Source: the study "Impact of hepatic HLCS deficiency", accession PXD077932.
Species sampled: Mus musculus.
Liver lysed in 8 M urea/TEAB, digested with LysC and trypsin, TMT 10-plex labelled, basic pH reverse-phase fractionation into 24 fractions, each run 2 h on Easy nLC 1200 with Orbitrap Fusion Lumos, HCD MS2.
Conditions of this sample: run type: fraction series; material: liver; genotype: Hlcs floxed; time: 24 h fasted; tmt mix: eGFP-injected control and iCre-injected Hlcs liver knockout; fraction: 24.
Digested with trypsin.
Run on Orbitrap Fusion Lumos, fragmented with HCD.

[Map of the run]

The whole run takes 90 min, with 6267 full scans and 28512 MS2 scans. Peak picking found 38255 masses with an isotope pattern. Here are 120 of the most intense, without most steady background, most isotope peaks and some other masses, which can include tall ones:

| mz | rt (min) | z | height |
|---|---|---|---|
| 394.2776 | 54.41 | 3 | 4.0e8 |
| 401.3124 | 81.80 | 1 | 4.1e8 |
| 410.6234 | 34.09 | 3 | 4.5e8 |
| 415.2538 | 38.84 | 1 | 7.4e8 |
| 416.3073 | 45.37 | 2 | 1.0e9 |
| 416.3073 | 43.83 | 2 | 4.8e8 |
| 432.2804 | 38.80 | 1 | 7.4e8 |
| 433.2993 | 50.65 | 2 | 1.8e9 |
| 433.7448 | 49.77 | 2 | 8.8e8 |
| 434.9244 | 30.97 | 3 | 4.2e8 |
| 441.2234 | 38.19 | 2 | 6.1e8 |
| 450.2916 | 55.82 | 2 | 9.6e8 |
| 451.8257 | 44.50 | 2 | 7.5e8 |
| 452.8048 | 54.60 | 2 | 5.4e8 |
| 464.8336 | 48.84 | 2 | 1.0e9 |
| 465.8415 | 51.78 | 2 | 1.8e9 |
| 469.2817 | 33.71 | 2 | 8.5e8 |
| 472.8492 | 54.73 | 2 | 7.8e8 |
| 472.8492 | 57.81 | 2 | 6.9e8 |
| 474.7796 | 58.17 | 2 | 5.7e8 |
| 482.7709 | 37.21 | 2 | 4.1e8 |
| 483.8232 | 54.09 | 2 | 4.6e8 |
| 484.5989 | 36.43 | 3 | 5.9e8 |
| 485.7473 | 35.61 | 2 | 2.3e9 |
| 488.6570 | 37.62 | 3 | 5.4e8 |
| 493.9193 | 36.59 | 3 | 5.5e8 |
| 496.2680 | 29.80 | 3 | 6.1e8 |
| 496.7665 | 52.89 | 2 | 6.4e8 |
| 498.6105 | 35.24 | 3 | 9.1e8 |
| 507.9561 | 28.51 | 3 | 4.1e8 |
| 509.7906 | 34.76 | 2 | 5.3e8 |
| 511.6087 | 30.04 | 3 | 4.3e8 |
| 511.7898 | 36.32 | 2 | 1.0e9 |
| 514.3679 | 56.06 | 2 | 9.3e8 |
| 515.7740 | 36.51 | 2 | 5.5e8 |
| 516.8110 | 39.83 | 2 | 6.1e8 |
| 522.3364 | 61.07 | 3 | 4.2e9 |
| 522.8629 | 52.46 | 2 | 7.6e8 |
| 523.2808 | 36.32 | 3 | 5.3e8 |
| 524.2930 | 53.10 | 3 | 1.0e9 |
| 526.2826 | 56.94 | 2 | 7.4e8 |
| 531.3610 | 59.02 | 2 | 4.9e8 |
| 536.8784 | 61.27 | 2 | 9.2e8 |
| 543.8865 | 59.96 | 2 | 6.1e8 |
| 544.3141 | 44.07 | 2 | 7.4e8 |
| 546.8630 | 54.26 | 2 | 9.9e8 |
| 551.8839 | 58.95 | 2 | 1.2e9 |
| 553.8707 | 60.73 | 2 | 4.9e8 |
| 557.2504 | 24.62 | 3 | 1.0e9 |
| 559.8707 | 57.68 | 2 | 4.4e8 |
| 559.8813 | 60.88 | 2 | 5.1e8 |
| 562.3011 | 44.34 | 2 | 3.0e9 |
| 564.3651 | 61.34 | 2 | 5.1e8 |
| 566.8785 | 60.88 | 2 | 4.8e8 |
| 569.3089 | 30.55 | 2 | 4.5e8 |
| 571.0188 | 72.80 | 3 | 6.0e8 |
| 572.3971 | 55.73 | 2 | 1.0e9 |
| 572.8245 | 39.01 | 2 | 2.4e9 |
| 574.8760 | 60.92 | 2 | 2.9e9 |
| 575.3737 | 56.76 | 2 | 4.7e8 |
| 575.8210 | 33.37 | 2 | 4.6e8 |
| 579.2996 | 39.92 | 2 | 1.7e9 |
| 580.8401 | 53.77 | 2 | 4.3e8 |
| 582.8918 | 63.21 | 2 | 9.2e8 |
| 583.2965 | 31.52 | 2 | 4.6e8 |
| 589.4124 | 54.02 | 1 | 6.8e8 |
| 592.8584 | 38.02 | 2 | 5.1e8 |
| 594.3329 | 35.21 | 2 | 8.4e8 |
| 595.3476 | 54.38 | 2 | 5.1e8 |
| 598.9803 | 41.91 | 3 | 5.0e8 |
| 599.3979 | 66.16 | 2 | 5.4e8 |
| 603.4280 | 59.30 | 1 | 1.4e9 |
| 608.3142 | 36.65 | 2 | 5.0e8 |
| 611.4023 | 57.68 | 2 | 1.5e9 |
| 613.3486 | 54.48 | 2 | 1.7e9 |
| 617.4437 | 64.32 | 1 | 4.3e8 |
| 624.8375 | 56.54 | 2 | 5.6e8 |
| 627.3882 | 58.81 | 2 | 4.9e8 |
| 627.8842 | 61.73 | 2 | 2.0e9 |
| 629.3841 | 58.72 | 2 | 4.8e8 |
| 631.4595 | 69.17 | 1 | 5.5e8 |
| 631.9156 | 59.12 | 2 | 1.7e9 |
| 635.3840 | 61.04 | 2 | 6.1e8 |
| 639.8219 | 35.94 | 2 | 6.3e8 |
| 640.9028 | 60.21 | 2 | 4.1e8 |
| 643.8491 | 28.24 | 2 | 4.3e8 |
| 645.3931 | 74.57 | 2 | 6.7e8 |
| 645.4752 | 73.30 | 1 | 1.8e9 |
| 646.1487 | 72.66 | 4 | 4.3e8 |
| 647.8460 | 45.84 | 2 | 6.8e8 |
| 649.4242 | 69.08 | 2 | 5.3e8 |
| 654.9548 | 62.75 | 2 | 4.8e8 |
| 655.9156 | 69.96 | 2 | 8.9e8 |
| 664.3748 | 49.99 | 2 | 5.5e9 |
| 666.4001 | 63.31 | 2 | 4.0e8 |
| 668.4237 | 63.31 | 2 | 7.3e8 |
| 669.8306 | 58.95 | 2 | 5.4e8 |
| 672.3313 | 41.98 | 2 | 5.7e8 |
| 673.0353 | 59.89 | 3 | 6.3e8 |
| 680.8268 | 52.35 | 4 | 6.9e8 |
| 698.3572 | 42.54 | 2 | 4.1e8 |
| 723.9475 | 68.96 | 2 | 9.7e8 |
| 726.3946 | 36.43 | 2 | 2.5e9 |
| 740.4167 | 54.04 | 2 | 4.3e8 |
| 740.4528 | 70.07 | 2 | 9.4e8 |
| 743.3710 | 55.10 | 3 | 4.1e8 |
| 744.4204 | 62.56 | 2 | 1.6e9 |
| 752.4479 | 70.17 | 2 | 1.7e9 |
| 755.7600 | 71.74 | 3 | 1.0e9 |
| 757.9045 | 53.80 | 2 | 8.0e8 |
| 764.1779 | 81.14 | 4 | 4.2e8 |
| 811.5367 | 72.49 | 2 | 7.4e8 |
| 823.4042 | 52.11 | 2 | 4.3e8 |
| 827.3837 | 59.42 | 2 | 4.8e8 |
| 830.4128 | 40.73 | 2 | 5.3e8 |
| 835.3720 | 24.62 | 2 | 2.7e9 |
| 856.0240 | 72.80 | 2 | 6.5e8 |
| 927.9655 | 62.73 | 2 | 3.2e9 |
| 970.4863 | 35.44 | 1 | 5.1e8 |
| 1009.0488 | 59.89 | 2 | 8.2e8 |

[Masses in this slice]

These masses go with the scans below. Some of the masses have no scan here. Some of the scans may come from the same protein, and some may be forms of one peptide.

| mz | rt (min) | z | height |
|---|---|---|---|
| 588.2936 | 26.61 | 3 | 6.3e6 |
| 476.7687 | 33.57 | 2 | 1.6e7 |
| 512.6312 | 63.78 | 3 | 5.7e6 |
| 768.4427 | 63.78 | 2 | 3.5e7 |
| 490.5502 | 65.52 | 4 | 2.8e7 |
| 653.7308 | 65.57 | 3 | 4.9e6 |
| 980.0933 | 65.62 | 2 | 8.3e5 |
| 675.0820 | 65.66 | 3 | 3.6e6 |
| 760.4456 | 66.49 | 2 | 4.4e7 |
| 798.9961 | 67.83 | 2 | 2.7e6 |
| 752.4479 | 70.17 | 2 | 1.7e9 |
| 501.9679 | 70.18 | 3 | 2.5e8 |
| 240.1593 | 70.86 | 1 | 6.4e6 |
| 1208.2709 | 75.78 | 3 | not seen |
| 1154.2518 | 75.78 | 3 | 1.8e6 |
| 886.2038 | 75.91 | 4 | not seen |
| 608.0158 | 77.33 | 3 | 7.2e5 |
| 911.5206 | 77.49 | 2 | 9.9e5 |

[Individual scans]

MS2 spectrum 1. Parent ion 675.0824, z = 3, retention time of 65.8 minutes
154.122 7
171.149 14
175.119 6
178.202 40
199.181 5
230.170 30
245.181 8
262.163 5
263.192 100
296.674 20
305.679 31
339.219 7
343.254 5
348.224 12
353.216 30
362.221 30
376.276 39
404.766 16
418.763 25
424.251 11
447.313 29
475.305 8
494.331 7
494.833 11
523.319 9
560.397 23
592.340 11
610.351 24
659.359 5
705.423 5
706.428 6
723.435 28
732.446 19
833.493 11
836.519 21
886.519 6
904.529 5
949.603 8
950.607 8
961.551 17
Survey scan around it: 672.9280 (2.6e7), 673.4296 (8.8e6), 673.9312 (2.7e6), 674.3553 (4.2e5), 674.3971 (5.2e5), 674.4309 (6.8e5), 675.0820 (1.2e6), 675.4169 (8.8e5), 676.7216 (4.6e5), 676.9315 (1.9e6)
Best match: [TMT6plex]-GHVSIILLGATGDLAK[TMT6plex] (0.99)
Protein: GDH/6PGL endoplasmic bifunctional protein (H6pd, Q8CFX1)
Matched peaks: y(1) 376.276, y(2) 447.313, y(3) 560.397, y(5) 732.446, y(6) 833.493, y(7) 904.529, y(8) 961.551, b(2) 424.251, b(3) 523.319, b(3)^2 262.163, b(4) 610.351, b(4)^2 305.679, b(5) 723.435, b(5)^2 362.221, b(6) 836.519, b(6)^2 418.763, b(7) 949.603, b(7)^2 475.305, y(7)-H2O 886.519, b(4)-H2O 592.340, b(4)-H2O^2 296.674, b(5)-H2O 705.423, b(5)-H2O^2 353.216, tag ion 230.170, b(7) 13C 950.607

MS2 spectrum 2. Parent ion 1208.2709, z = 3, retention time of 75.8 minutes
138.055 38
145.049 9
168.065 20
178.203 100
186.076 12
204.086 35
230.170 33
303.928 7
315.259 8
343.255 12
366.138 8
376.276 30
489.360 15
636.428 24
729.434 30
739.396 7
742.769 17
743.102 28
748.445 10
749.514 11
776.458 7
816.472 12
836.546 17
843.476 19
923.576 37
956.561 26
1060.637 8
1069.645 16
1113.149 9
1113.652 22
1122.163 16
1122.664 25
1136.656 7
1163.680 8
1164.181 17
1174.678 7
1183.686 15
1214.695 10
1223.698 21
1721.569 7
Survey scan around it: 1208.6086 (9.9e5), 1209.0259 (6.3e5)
Best match: [TMT6plex]-LSALDNLLN[Glycan:HexNAc2Hex6]HSSIFLK[TMT6plex] with an M+1 precursor (0.90)
Protein: Hypoxia up-regulated protein 1 (Hyou1, Q9JKR6)
Matched peaks: y(1) 376.276, y(2) 489.360, y(3) 636.428, y(4) 749.514, y(5) 836.546, y(6) 923.576, y(7) 1060.637, y(8) 1174.678, b(1) 343.255, b(5) 729.434, b(6) 843.476, b(7) 956.561, b(8) 1069.645, b(9) 1183.686, b(12)-NH3^2 739.396, a(1) 315.259, HexNAc fragment oxonium 138.055, HexNAc-2H2O oxonium 168.065, HexNAc-H2O oxonium 186.076, HexNAc oxonium 204.086, HexHexNAc oxonium 366.138, Y0^3 748.445, Y0^2 1122.163, Y1^2 1223.698, tag ion 230.170, Y0^2 13C 1122.664

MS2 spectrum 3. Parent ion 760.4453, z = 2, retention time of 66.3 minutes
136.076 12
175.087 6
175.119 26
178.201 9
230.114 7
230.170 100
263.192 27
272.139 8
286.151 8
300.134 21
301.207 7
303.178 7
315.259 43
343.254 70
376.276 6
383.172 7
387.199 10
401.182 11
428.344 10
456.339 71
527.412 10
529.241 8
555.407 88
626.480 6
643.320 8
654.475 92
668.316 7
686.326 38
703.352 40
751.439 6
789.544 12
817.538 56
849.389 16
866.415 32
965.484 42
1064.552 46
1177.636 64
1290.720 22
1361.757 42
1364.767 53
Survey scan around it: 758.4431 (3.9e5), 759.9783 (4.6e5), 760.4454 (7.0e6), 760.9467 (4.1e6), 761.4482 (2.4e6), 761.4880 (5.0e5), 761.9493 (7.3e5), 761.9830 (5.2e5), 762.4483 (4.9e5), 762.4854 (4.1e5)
Best match: [TMT6plex]-LLVVYPW[Oxidation]TQR (0.50); else [TMT6plex]-LLVVYP[Oxidation]WTQR (0.25); else another sequence or form (0.25)
Localization is not certain.
Protein: Beta-globin (Hbb-bs, A8DUK4) (or a close relative), if the peptide is right
Matched peaks (best match): y(1) 175.119, y(2) 303.178, y(5) 703.352, y(6) 866.415, y(7) 965.484, y(8) 1064.552, y(9) 1177.636, b(1) 343.254, b(2) 456.339, b(3) 555.407, b(4) 654.475, b(5) 817.538, y(2)-NH3 286.151, y(3)-NH3 387.199, y(5)-NH3 686.326, y(6)-NH3 849.389, a(1) 315.259, a(2) 428.344, a(3) 527.412, a(4) 626.480, a(5) 789.544, precursor-H2O^2 751.439, int. TQ 230.114, int. PW[Oxidation]-CO 272.139, int. PW[Oxidation] 300.134, int. PW[Oxidation]T-H2O 383.172, int. PW[Oxidation]T 401.182, int. PW[Oxidation]TQ 529.241, immonium Y 136.076, tag ion 230.170

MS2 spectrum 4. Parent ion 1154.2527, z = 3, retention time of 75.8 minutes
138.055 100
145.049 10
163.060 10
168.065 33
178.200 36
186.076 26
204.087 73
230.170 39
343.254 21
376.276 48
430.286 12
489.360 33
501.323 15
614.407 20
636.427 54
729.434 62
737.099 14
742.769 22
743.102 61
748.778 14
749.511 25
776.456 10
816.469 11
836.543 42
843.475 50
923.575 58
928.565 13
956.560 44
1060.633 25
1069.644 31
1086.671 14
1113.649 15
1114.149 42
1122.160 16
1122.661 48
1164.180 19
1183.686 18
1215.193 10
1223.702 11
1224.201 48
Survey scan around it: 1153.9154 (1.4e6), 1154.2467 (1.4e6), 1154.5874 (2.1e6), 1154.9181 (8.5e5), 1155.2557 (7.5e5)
Best match: [TMT6plex]-LSALDNLLN[Glycan:HexNAc2Hex5]HSSIFLK[TMT6plex] with an M+1 precursor (0.90)
Protein: Hypoxia up-regulated protein 1 (Hyou1, Q9JKR6)
Matched peaks: y(1) 376.276, y(2) 489.360, y(3) 636.427, y(4) 749.511, y(5) 836.543, y(6) 923.575, y(7) 1060.633, b(1) 343.254, b(2) 430.286, b(3) 501.323, b(4) 614.407, b(5) 729.434, b(6) 843.475, b(7) 956.560, b(8) 1069.644, b(9) 1183.686, a(7) 928.565, HexNAc fragment oxonium 138.055, HexNAc-2H2O oxonium 168.065, HexNAc-H2O oxonium 186.076, HexNAc oxonium 204.087, Y0^2 1122.160, Y1^2 1223.702, tag ion 230.170, Y0^2 13C 1122.661, Y1^2 13C 1224.201

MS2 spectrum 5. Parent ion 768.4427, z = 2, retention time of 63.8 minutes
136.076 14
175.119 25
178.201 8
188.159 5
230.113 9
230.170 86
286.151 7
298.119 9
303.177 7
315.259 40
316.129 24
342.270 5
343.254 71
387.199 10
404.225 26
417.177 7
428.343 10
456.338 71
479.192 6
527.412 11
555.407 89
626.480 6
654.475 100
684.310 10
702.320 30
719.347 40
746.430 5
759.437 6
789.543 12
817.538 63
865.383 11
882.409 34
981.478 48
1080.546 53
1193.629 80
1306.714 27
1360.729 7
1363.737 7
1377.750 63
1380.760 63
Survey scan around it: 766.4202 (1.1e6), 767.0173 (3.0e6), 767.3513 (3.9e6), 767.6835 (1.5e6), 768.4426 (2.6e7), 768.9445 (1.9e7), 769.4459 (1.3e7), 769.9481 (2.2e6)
Best match: [TMT6plex]-LLVVYPW[Dioxidation]TQR (0.90)
Protein: Beta-globin (Hbb-bs, A8DUK4) (or a close relative)
Matched peaks: y(1) 175.119, y(2) 303.177, y(3) 404.225, y(5) 719.347, y(6) 882.409, y(7) 981.478, y(8) 1080.546, y(9) 1193.629, b(1) 343.254, b(2) 456.338, b(3) 555.407, b(4) 654.475, b(5) 817.538, y(2)-NH3 286.151, y(3)-NH3 387.199, y(5)-NH3 702.320, y(6)-NH3 865.383, a(1) 315.259, a(2) 428.343, a(3) 527.412, a(4) 626.480, a(5) 789.543, precursor-H2O^2 759.437, int. TQ 230.113, int. PW[Dioxidation] 316.129, int. PW[Dioxidation]T 417.177, int. YPW[Dioxidation] 479.192, immonium Y 136.076, tag ion 230.170

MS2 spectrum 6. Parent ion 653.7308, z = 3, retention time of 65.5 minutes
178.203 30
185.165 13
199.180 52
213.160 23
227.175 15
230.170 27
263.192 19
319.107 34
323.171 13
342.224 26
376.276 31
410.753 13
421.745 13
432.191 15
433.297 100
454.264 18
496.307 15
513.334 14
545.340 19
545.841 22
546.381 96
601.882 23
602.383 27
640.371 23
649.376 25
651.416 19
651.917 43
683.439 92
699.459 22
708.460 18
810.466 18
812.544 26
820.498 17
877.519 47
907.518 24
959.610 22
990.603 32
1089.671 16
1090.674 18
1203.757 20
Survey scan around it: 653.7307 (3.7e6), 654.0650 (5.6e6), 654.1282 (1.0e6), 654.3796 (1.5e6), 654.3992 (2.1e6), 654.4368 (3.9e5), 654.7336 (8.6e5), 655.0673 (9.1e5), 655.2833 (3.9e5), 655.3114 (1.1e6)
Best match: LLGNM[Oxidation]IVIVLGHHLGK[TMT6plex] (0.99)
Protein: Beta-globin (Hbb-bs, A8DUK4)
Matched peaks: y(1) 376.276, y(2) 433.297, y(3) 546.381, y(4) 683.439, y(4)^2 342.224, y(5) 820.498, y(5)^2 410.753, y(6) 877.519, y(7) 990.603, y(8) 1089.671, y(8)^2 545.340, y(9)^2 601.882, y(10)^2 651.416, b(2) 227.175, a(2) 199.180, int. IV-CO 185.165, int. IV 213.160, int. GNM[Oxidation] 319.107, int. LGNM[Oxidation] 432.191, tag ion 230.170, y(8)^2 13C 545.841, y(9)^2 13C 602.383, y(8) 13C 1090.674

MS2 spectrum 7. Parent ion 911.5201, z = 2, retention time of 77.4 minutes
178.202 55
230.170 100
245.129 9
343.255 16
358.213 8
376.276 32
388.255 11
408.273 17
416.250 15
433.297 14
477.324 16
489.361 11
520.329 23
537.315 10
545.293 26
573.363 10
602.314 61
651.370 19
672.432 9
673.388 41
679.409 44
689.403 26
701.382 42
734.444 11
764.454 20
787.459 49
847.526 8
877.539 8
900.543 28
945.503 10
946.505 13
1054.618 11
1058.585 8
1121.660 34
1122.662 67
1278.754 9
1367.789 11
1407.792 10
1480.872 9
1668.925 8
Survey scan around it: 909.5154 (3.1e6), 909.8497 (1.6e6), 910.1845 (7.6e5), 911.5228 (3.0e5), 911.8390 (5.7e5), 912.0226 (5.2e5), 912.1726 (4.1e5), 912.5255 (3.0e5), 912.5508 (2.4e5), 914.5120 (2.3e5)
Best match: [TMT6plex]-WEGVPFILMSGK[TMT6plex] (0.99)
Protein: GDH/6PGL endoplasmic bifunctional protein (H6pd, Q8CFX1)
Matched peaks: y(1) 376.276, y(2) 433.297, y(3) 520.329, y(4) 651.370, y(5) 764.454, y(6) 877.539, y(8) 1121.660, b(1) 416.250, b(2) 545.293, b(3) 602.314, b(4) 701.382, b(6) 945.503, b(7) 1058.585, a(1) 388.255, a(4) 673.388, int. PFI 358.213, tag ion 230.170

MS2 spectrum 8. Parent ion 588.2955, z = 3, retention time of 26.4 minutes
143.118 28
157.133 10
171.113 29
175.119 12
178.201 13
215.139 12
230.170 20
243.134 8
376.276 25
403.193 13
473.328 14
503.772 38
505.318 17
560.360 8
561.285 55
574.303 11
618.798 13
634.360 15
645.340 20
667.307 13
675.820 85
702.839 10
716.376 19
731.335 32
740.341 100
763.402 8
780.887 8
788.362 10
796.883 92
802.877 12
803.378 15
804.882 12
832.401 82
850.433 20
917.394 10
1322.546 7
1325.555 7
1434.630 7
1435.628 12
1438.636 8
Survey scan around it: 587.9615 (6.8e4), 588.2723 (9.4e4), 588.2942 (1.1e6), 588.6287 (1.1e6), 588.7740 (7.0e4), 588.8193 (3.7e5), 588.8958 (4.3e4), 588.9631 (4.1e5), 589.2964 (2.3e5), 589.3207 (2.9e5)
Best match: [TMT6plex]-ESQAALEERESER (0.90)
Protein: Protein O-GlcNAcase (Oga, Q9EQQ9)
Matched peaks: y(1) 175.119, y(6)^2 403.193, y(12)^2 702.839, b(3) 574.303, b(4) 645.340, b(5) 716.376, y(7)-NH3 917.394, tag ion 230.170

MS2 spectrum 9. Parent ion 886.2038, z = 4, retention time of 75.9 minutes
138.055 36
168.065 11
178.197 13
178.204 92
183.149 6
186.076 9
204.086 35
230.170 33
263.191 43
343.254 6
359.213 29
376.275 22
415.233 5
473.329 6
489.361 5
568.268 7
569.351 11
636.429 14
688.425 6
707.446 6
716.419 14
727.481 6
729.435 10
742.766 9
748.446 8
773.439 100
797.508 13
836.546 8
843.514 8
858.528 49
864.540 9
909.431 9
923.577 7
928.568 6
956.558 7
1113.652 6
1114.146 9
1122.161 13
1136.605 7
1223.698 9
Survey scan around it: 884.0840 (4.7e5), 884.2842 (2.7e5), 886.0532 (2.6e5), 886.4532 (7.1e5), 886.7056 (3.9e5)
Best match: [TMT6plex]-LSALDNLLN[Glycan:HexNAc4Hex3]HSSIFLK[TMT6plex] (0.90)
Protein: Hypoxia up-regulated protein 1 (Hyou1, Q9JKR6)
Matched peaks: y(1) 376.275, y(2) 489.361, y(3) 636.429, y(5) 836.546, y(6) 923.577, b(1) 343.254, b(5) 729.435, b(7) 956.558, a(3) 473.329, a(7) 928.568, HexNAc fragment oxonium 138.055, HexNAc-2H2O oxonium 168.065, HexNAc-H2O oxonium 186.076, HexNAc oxonium 204.086, Y0^3 748.446, Y0^2 1122.161, Y1^2 1223.698, tag ion 230.170

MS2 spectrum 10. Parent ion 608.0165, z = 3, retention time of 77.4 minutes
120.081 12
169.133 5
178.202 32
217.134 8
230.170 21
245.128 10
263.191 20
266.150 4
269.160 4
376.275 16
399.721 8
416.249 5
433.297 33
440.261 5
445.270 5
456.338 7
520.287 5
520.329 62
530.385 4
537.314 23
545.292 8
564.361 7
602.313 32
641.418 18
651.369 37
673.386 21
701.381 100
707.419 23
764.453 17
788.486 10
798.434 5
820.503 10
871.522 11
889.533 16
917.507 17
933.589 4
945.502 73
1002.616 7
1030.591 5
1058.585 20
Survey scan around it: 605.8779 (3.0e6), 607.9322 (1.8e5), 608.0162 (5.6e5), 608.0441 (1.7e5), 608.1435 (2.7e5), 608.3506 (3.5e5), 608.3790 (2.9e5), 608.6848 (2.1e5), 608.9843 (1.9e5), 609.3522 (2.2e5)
The same neutral mass as scan 7, at another charge and at about the same time. Recurring here: that scan's b(4), b(6), b(7), y(1), y(2), y(3), y(4) and y(5).
Best match: [TMT6plex]-WEGVPFILMSGK[TMT6plex] (0.99)
Protein: GDH/6PGL endoplasmic bifunctional protein (H6pd, Q8CFX1)
Matched peaks: y(1) 376.275, y(2) 433.297, y(3) 520.329, y(4) 651.369, y(5) 764.453, b(1) 416.249, b(2) 545.292, b(3) 602.313, b(4) 701.381, b(5) 798.434, b(6) 945.502, b(7) 1058.585, a(4) 673.386, a(6) 917.507, a(7) 1030.591, int. PF-CO 217.134, int. PF 245.128, immonium F 120.081, tag ion 230.170

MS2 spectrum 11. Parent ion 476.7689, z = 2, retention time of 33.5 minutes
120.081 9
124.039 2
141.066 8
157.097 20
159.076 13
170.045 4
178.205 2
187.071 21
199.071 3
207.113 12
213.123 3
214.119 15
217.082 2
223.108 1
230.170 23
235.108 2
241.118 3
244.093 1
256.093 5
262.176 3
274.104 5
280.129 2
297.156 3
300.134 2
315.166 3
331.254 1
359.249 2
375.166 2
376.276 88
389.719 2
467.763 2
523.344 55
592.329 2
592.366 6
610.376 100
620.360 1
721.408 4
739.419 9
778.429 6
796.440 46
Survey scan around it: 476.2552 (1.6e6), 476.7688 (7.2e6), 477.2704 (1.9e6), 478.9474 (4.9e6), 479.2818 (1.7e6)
Best match: GVGESFK[TMT6plex] (0.99)
Protein: Hypoxia up-regulated protein 1 (Hyou1, Q9JKR6)
Matched peaks: y(1) 376.276, y(2) 523.344, y(3) 610.376, y(4) 739.419, y(5) 796.440, b(2) 157.097, b(3) 214.119, y(1)-NH3 359.249, y(3)-H2O 592.366, y(4)-H2O 721.408, y(5)-H2O 778.429, y(5)-H2O^2 389.719, precursor-H2O^2 467.763, int. GE-CO 159.076, int. GE 187.071, int. ES-H2O 199.071, int. SF-CO 207.113, int. ES 217.082, int. SF 235.108, int. GES-H2O 256.093, int. GES 274.104, immonium F 120.081, tag ion 230.170

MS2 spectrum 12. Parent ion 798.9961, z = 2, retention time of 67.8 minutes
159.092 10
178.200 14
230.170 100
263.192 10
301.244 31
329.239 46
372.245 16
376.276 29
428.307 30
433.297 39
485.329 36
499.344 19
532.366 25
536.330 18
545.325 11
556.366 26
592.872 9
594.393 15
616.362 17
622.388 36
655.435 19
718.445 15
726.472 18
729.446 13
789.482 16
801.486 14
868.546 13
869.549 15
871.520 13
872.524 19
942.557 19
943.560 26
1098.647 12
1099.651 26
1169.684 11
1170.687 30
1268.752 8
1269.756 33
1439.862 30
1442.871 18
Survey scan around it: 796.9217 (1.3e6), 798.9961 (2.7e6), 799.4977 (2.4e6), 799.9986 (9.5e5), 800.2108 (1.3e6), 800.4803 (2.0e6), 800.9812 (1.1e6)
Best match: [TMT6plex]-VVAGVATALGH[Oxidation]K[TMT6plex] (0.70); else another sequence or form (0.30)
Protein: a variant or close relative of Beta-globin (Hbb-bs, A8DUK4), if the peptide is right
Matched peaks: y(1) 376.276, y(6) 871.520, y(7) 942.557, y(9) 1098.647, y(10) 1169.684, y(11) 1268.752, b(1) 329.239, b(2) 428.307, b(3) 499.344, b(4) 556.366, b(5) 655.435, b(6) 726.472, a(1) 301.244, tag ion 230.170

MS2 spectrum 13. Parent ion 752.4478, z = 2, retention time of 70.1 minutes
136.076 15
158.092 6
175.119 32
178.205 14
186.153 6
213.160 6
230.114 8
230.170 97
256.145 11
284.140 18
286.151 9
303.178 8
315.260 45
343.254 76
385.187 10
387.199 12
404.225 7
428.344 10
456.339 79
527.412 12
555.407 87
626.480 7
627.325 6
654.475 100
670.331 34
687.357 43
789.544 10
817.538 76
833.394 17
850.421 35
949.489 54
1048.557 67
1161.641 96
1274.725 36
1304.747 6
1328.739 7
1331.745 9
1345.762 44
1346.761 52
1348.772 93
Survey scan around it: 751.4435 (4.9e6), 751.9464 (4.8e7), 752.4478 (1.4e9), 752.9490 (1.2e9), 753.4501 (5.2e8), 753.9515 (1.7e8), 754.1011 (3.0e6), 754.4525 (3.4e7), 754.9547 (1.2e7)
Relative to scan 5, the neutral mass is about 31.99 Da lighter. Shared peaks include that scan's b(1), b(2), b(3), b(4), b(5), y(1), y(2) and y(3). Shifted by that mass: scan 5's y(5) to 687.357, y(6) to 850.421, y(7) to 949.489, y(8) to 1048.557, y(9) to 1161.641.
Best match: [TMT6plex]-LLVVYPWTQR (0.99)
Protein: Beta-globin (Hbb-bs, A8DUK4) (or a close relative)
Matched peaks: y(1) 175.119, y(2) 303.178, y(3) 404.225, y(5) 687.357, y(6) 850.421, y(7) 949.489, y(8) 1048.557, y(9) 1161.641, b(1) 343.254, b(2) 456.339, b(3) 555.407, b(4) 654.475, b(5) 817.538, y(1)-NH3 158.092, y(2)-NH3 286.151, y(3)-NH3 387.199, y(5)-NH3 670.331, y(6)-NH3 833.394, a(1) 315.260, a(2) 428.344, a(3) 527.412, a(4) 626.480, a(5) 789.544, int. LV 213.160, int. TQ 230.114, int. PW-CO 256.145, int. PW 284.140, int. PWT 385.187, immonium Y 136.076, tag ion 230.170

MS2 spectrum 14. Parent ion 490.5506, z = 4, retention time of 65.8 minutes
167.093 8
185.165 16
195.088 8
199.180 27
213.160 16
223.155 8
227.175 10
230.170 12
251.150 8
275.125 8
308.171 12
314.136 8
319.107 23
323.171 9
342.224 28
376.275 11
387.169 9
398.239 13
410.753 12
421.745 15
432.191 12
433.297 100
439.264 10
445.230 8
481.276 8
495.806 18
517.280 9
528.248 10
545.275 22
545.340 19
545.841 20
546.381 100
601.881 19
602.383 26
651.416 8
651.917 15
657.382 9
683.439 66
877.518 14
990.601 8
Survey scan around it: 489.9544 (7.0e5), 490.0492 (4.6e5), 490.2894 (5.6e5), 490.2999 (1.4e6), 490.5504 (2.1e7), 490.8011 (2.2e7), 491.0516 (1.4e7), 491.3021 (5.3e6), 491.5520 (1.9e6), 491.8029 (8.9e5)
The same neutral mass as scan 6, at another charge and at about the same time. The peaks in common include that scan's y(4), y(4)^2, y(5)^2, y(6), y(7), y(8)^2, y(9)^2 and y(10)^2.
Best match: LLGNM[Oxidation]IVIVLGHHLGK[TMT6plex] (0.99)
Protein: Beta-globin (Hbb-bs, A8DUK4)
Matched peaks: y(1) 376.275, y(2) 433.297, y(3) 546.381, y(4) 683.439, y(4)^2 342.224, y(5)^2 410.753, y(6) 877.518, y(6)^2 439.264, y(7) 990.601, y(7)^2 495.806, y(8)^2 545.340, y(9)^2 601.881, y(10)^2 651.416, b(2) 227.175, b(4) 398.239, b(5) 545.275, b(5)-CH4SO 481.276, b(5)-NH3 528.248, a(2) 199.180, a(5) 517.280, int. GH-CO 167.093, int. IV-CO 185.165, int. GH 195.088, int. IV 213.160, int. HL-CO 223.155, int. HL 251.150, int. HH 275.125, int. LGH 308.171, int. GNM[Oxidation] 319.107, int. LGNM[Oxidation] 432.191, int. LGHH 445.230, tag ion 230.170, y(8)^2 13C 545.841, y(9)^2 13C 602.383

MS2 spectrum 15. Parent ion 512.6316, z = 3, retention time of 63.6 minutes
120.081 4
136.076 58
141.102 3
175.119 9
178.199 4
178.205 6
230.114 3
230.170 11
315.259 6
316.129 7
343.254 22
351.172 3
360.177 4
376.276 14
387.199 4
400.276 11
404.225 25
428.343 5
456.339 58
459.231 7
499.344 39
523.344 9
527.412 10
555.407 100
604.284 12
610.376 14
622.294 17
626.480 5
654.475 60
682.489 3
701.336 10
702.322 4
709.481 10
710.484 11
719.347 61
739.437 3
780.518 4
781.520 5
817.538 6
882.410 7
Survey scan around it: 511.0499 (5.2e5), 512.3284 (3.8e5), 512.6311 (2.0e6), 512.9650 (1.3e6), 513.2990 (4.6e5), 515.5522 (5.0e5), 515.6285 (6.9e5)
Same neutral mass as scan 5, at another charge and at about the same time. Recurring here: that scan's b(2), b(3), b(4), b(5), y(1), y(3), y(5) and y(6).
Best match: [TMT6plex]-LLVVYPW[Dioxidation]TQR (0.90)
Protein: Beta-globin (Hbb-bs, A8DUK4) (or a close relative)
Matched peaks: y(1) 175.119, y(3) 404.225, y(4) 622.294, y(5) 719.347, y(5)^2 360.177, y(6) 882.410, b(1) 343.254, b(2) 456.339, b(3) 555.407, b(4) 654.475, b(5) 817.538, y(3)-NH3 387.199, y(4)-H2O 604.284, y(5)-H2O 701.336, y(5)-NH3 702.322, y(5)-H2O^2 351.172, a(1) 315.259, a(2) 428.343, a(3) 527.412, a(4) 626.480, int. TQ 230.114, int. PW[Dioxidation] 316.129, immonium Y 136.076, tag ion 230.170

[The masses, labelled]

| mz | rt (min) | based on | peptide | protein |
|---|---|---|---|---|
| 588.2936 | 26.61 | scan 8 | [TMT6plex]-ESQAALEERESER | Oga |
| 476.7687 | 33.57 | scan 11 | GVGESFK[TMT6plex] | Hyou1 |
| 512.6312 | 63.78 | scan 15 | [TMT6plex]-LLVVYPW[Dioxidation]TQR | Hbb-bs (or a close relative) |
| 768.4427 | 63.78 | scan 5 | [TMT6plex]-LLVVYPW[Dioxidation]TQR | Hbb-bs (or a close relative) |
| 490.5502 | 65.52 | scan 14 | LLGNM[Oxidation]IVIVLGHHLGK[TMT6plex] | Hbb-bs |
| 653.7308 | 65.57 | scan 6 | LLGNM[Oxidation]IVIVLGHHLGK[TMT6plex] | Hbb-bs |
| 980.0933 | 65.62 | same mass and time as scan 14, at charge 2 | LLGNM[Oxidation]IVIVLGHHLGK[TMT6plex] | Hbb-bs |
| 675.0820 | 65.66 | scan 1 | [TMT6plex]-GHVSIILLGATGDLAK[TMT6plex] | H6pd |
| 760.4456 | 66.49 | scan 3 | [TMT6plex]-LLVVYPW[Oxidation]TQR (uncertain) | Hbb-bs (or a close relative), if the peptide is right |
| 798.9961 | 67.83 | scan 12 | [TMT6plex]-VVAGVATALGH[Oxidation]K[TMT6plex] (uncertain) | a variant or close relative of Hbb-bs, if the peptide is right |
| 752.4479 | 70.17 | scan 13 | [TMT6plex]-LLVVYPWTQR | Hbb-bs (or a close relative) |
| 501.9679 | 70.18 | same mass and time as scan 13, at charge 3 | [TMT6plex]-LLVVYPWTQR | Hbb-bs (or a close relative) |
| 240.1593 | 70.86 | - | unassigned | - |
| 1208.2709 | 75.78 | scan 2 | [TMT6plex]-LSALDNLLN[Glycan:HexNAc2Hex6]HSSIFLK[TMT6plex] with an M+1 precursor | Hyou1 |
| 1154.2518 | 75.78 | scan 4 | [TMT6plex]-LSALDNLLN[Glycan:HexNAc2Hex5]HSSIFLK[TMT6plex] with an M+1 precursor | Hyou1 |
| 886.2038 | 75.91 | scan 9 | [TMT6plex]-LSALDNLLN[Glycan:HexNAc4Hex3]HSSIFLK[TMT6plex] | Hyou1 |
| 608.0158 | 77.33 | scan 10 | [TMT6plex]-WEGVPFILMSGK[TMT6plex] | H6pd |
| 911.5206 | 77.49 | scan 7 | [TMT6plex]-WEGVPFILMSGK[TMT6plex] | H6pd |

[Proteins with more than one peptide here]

- Scans 1, 7 and 10: 2 peptides of GDH/6PGL endoplasmic bifunctional protein (H6pd, Q8CFX1). These scans cover residues 21-36 and 346-357 of its 789 residues.
- Scans 2, 4, 9 and 11: 2 peptides of Hypoxia up-regulated protein 1 (Hyou1, Q9JKR6). These scans cover residues 523-529 and 822-837 of its 999 residues.
- Scans 5, 6, 13, 14 and 15: 2 peptides of Beta-globin (Hbb-bs, A8DUK4). These scans cover residues 32-41 and 106-121 of its 147 residues. 1 of the peptides could also come from a close relative. Scans 3 and 12 may belong here too.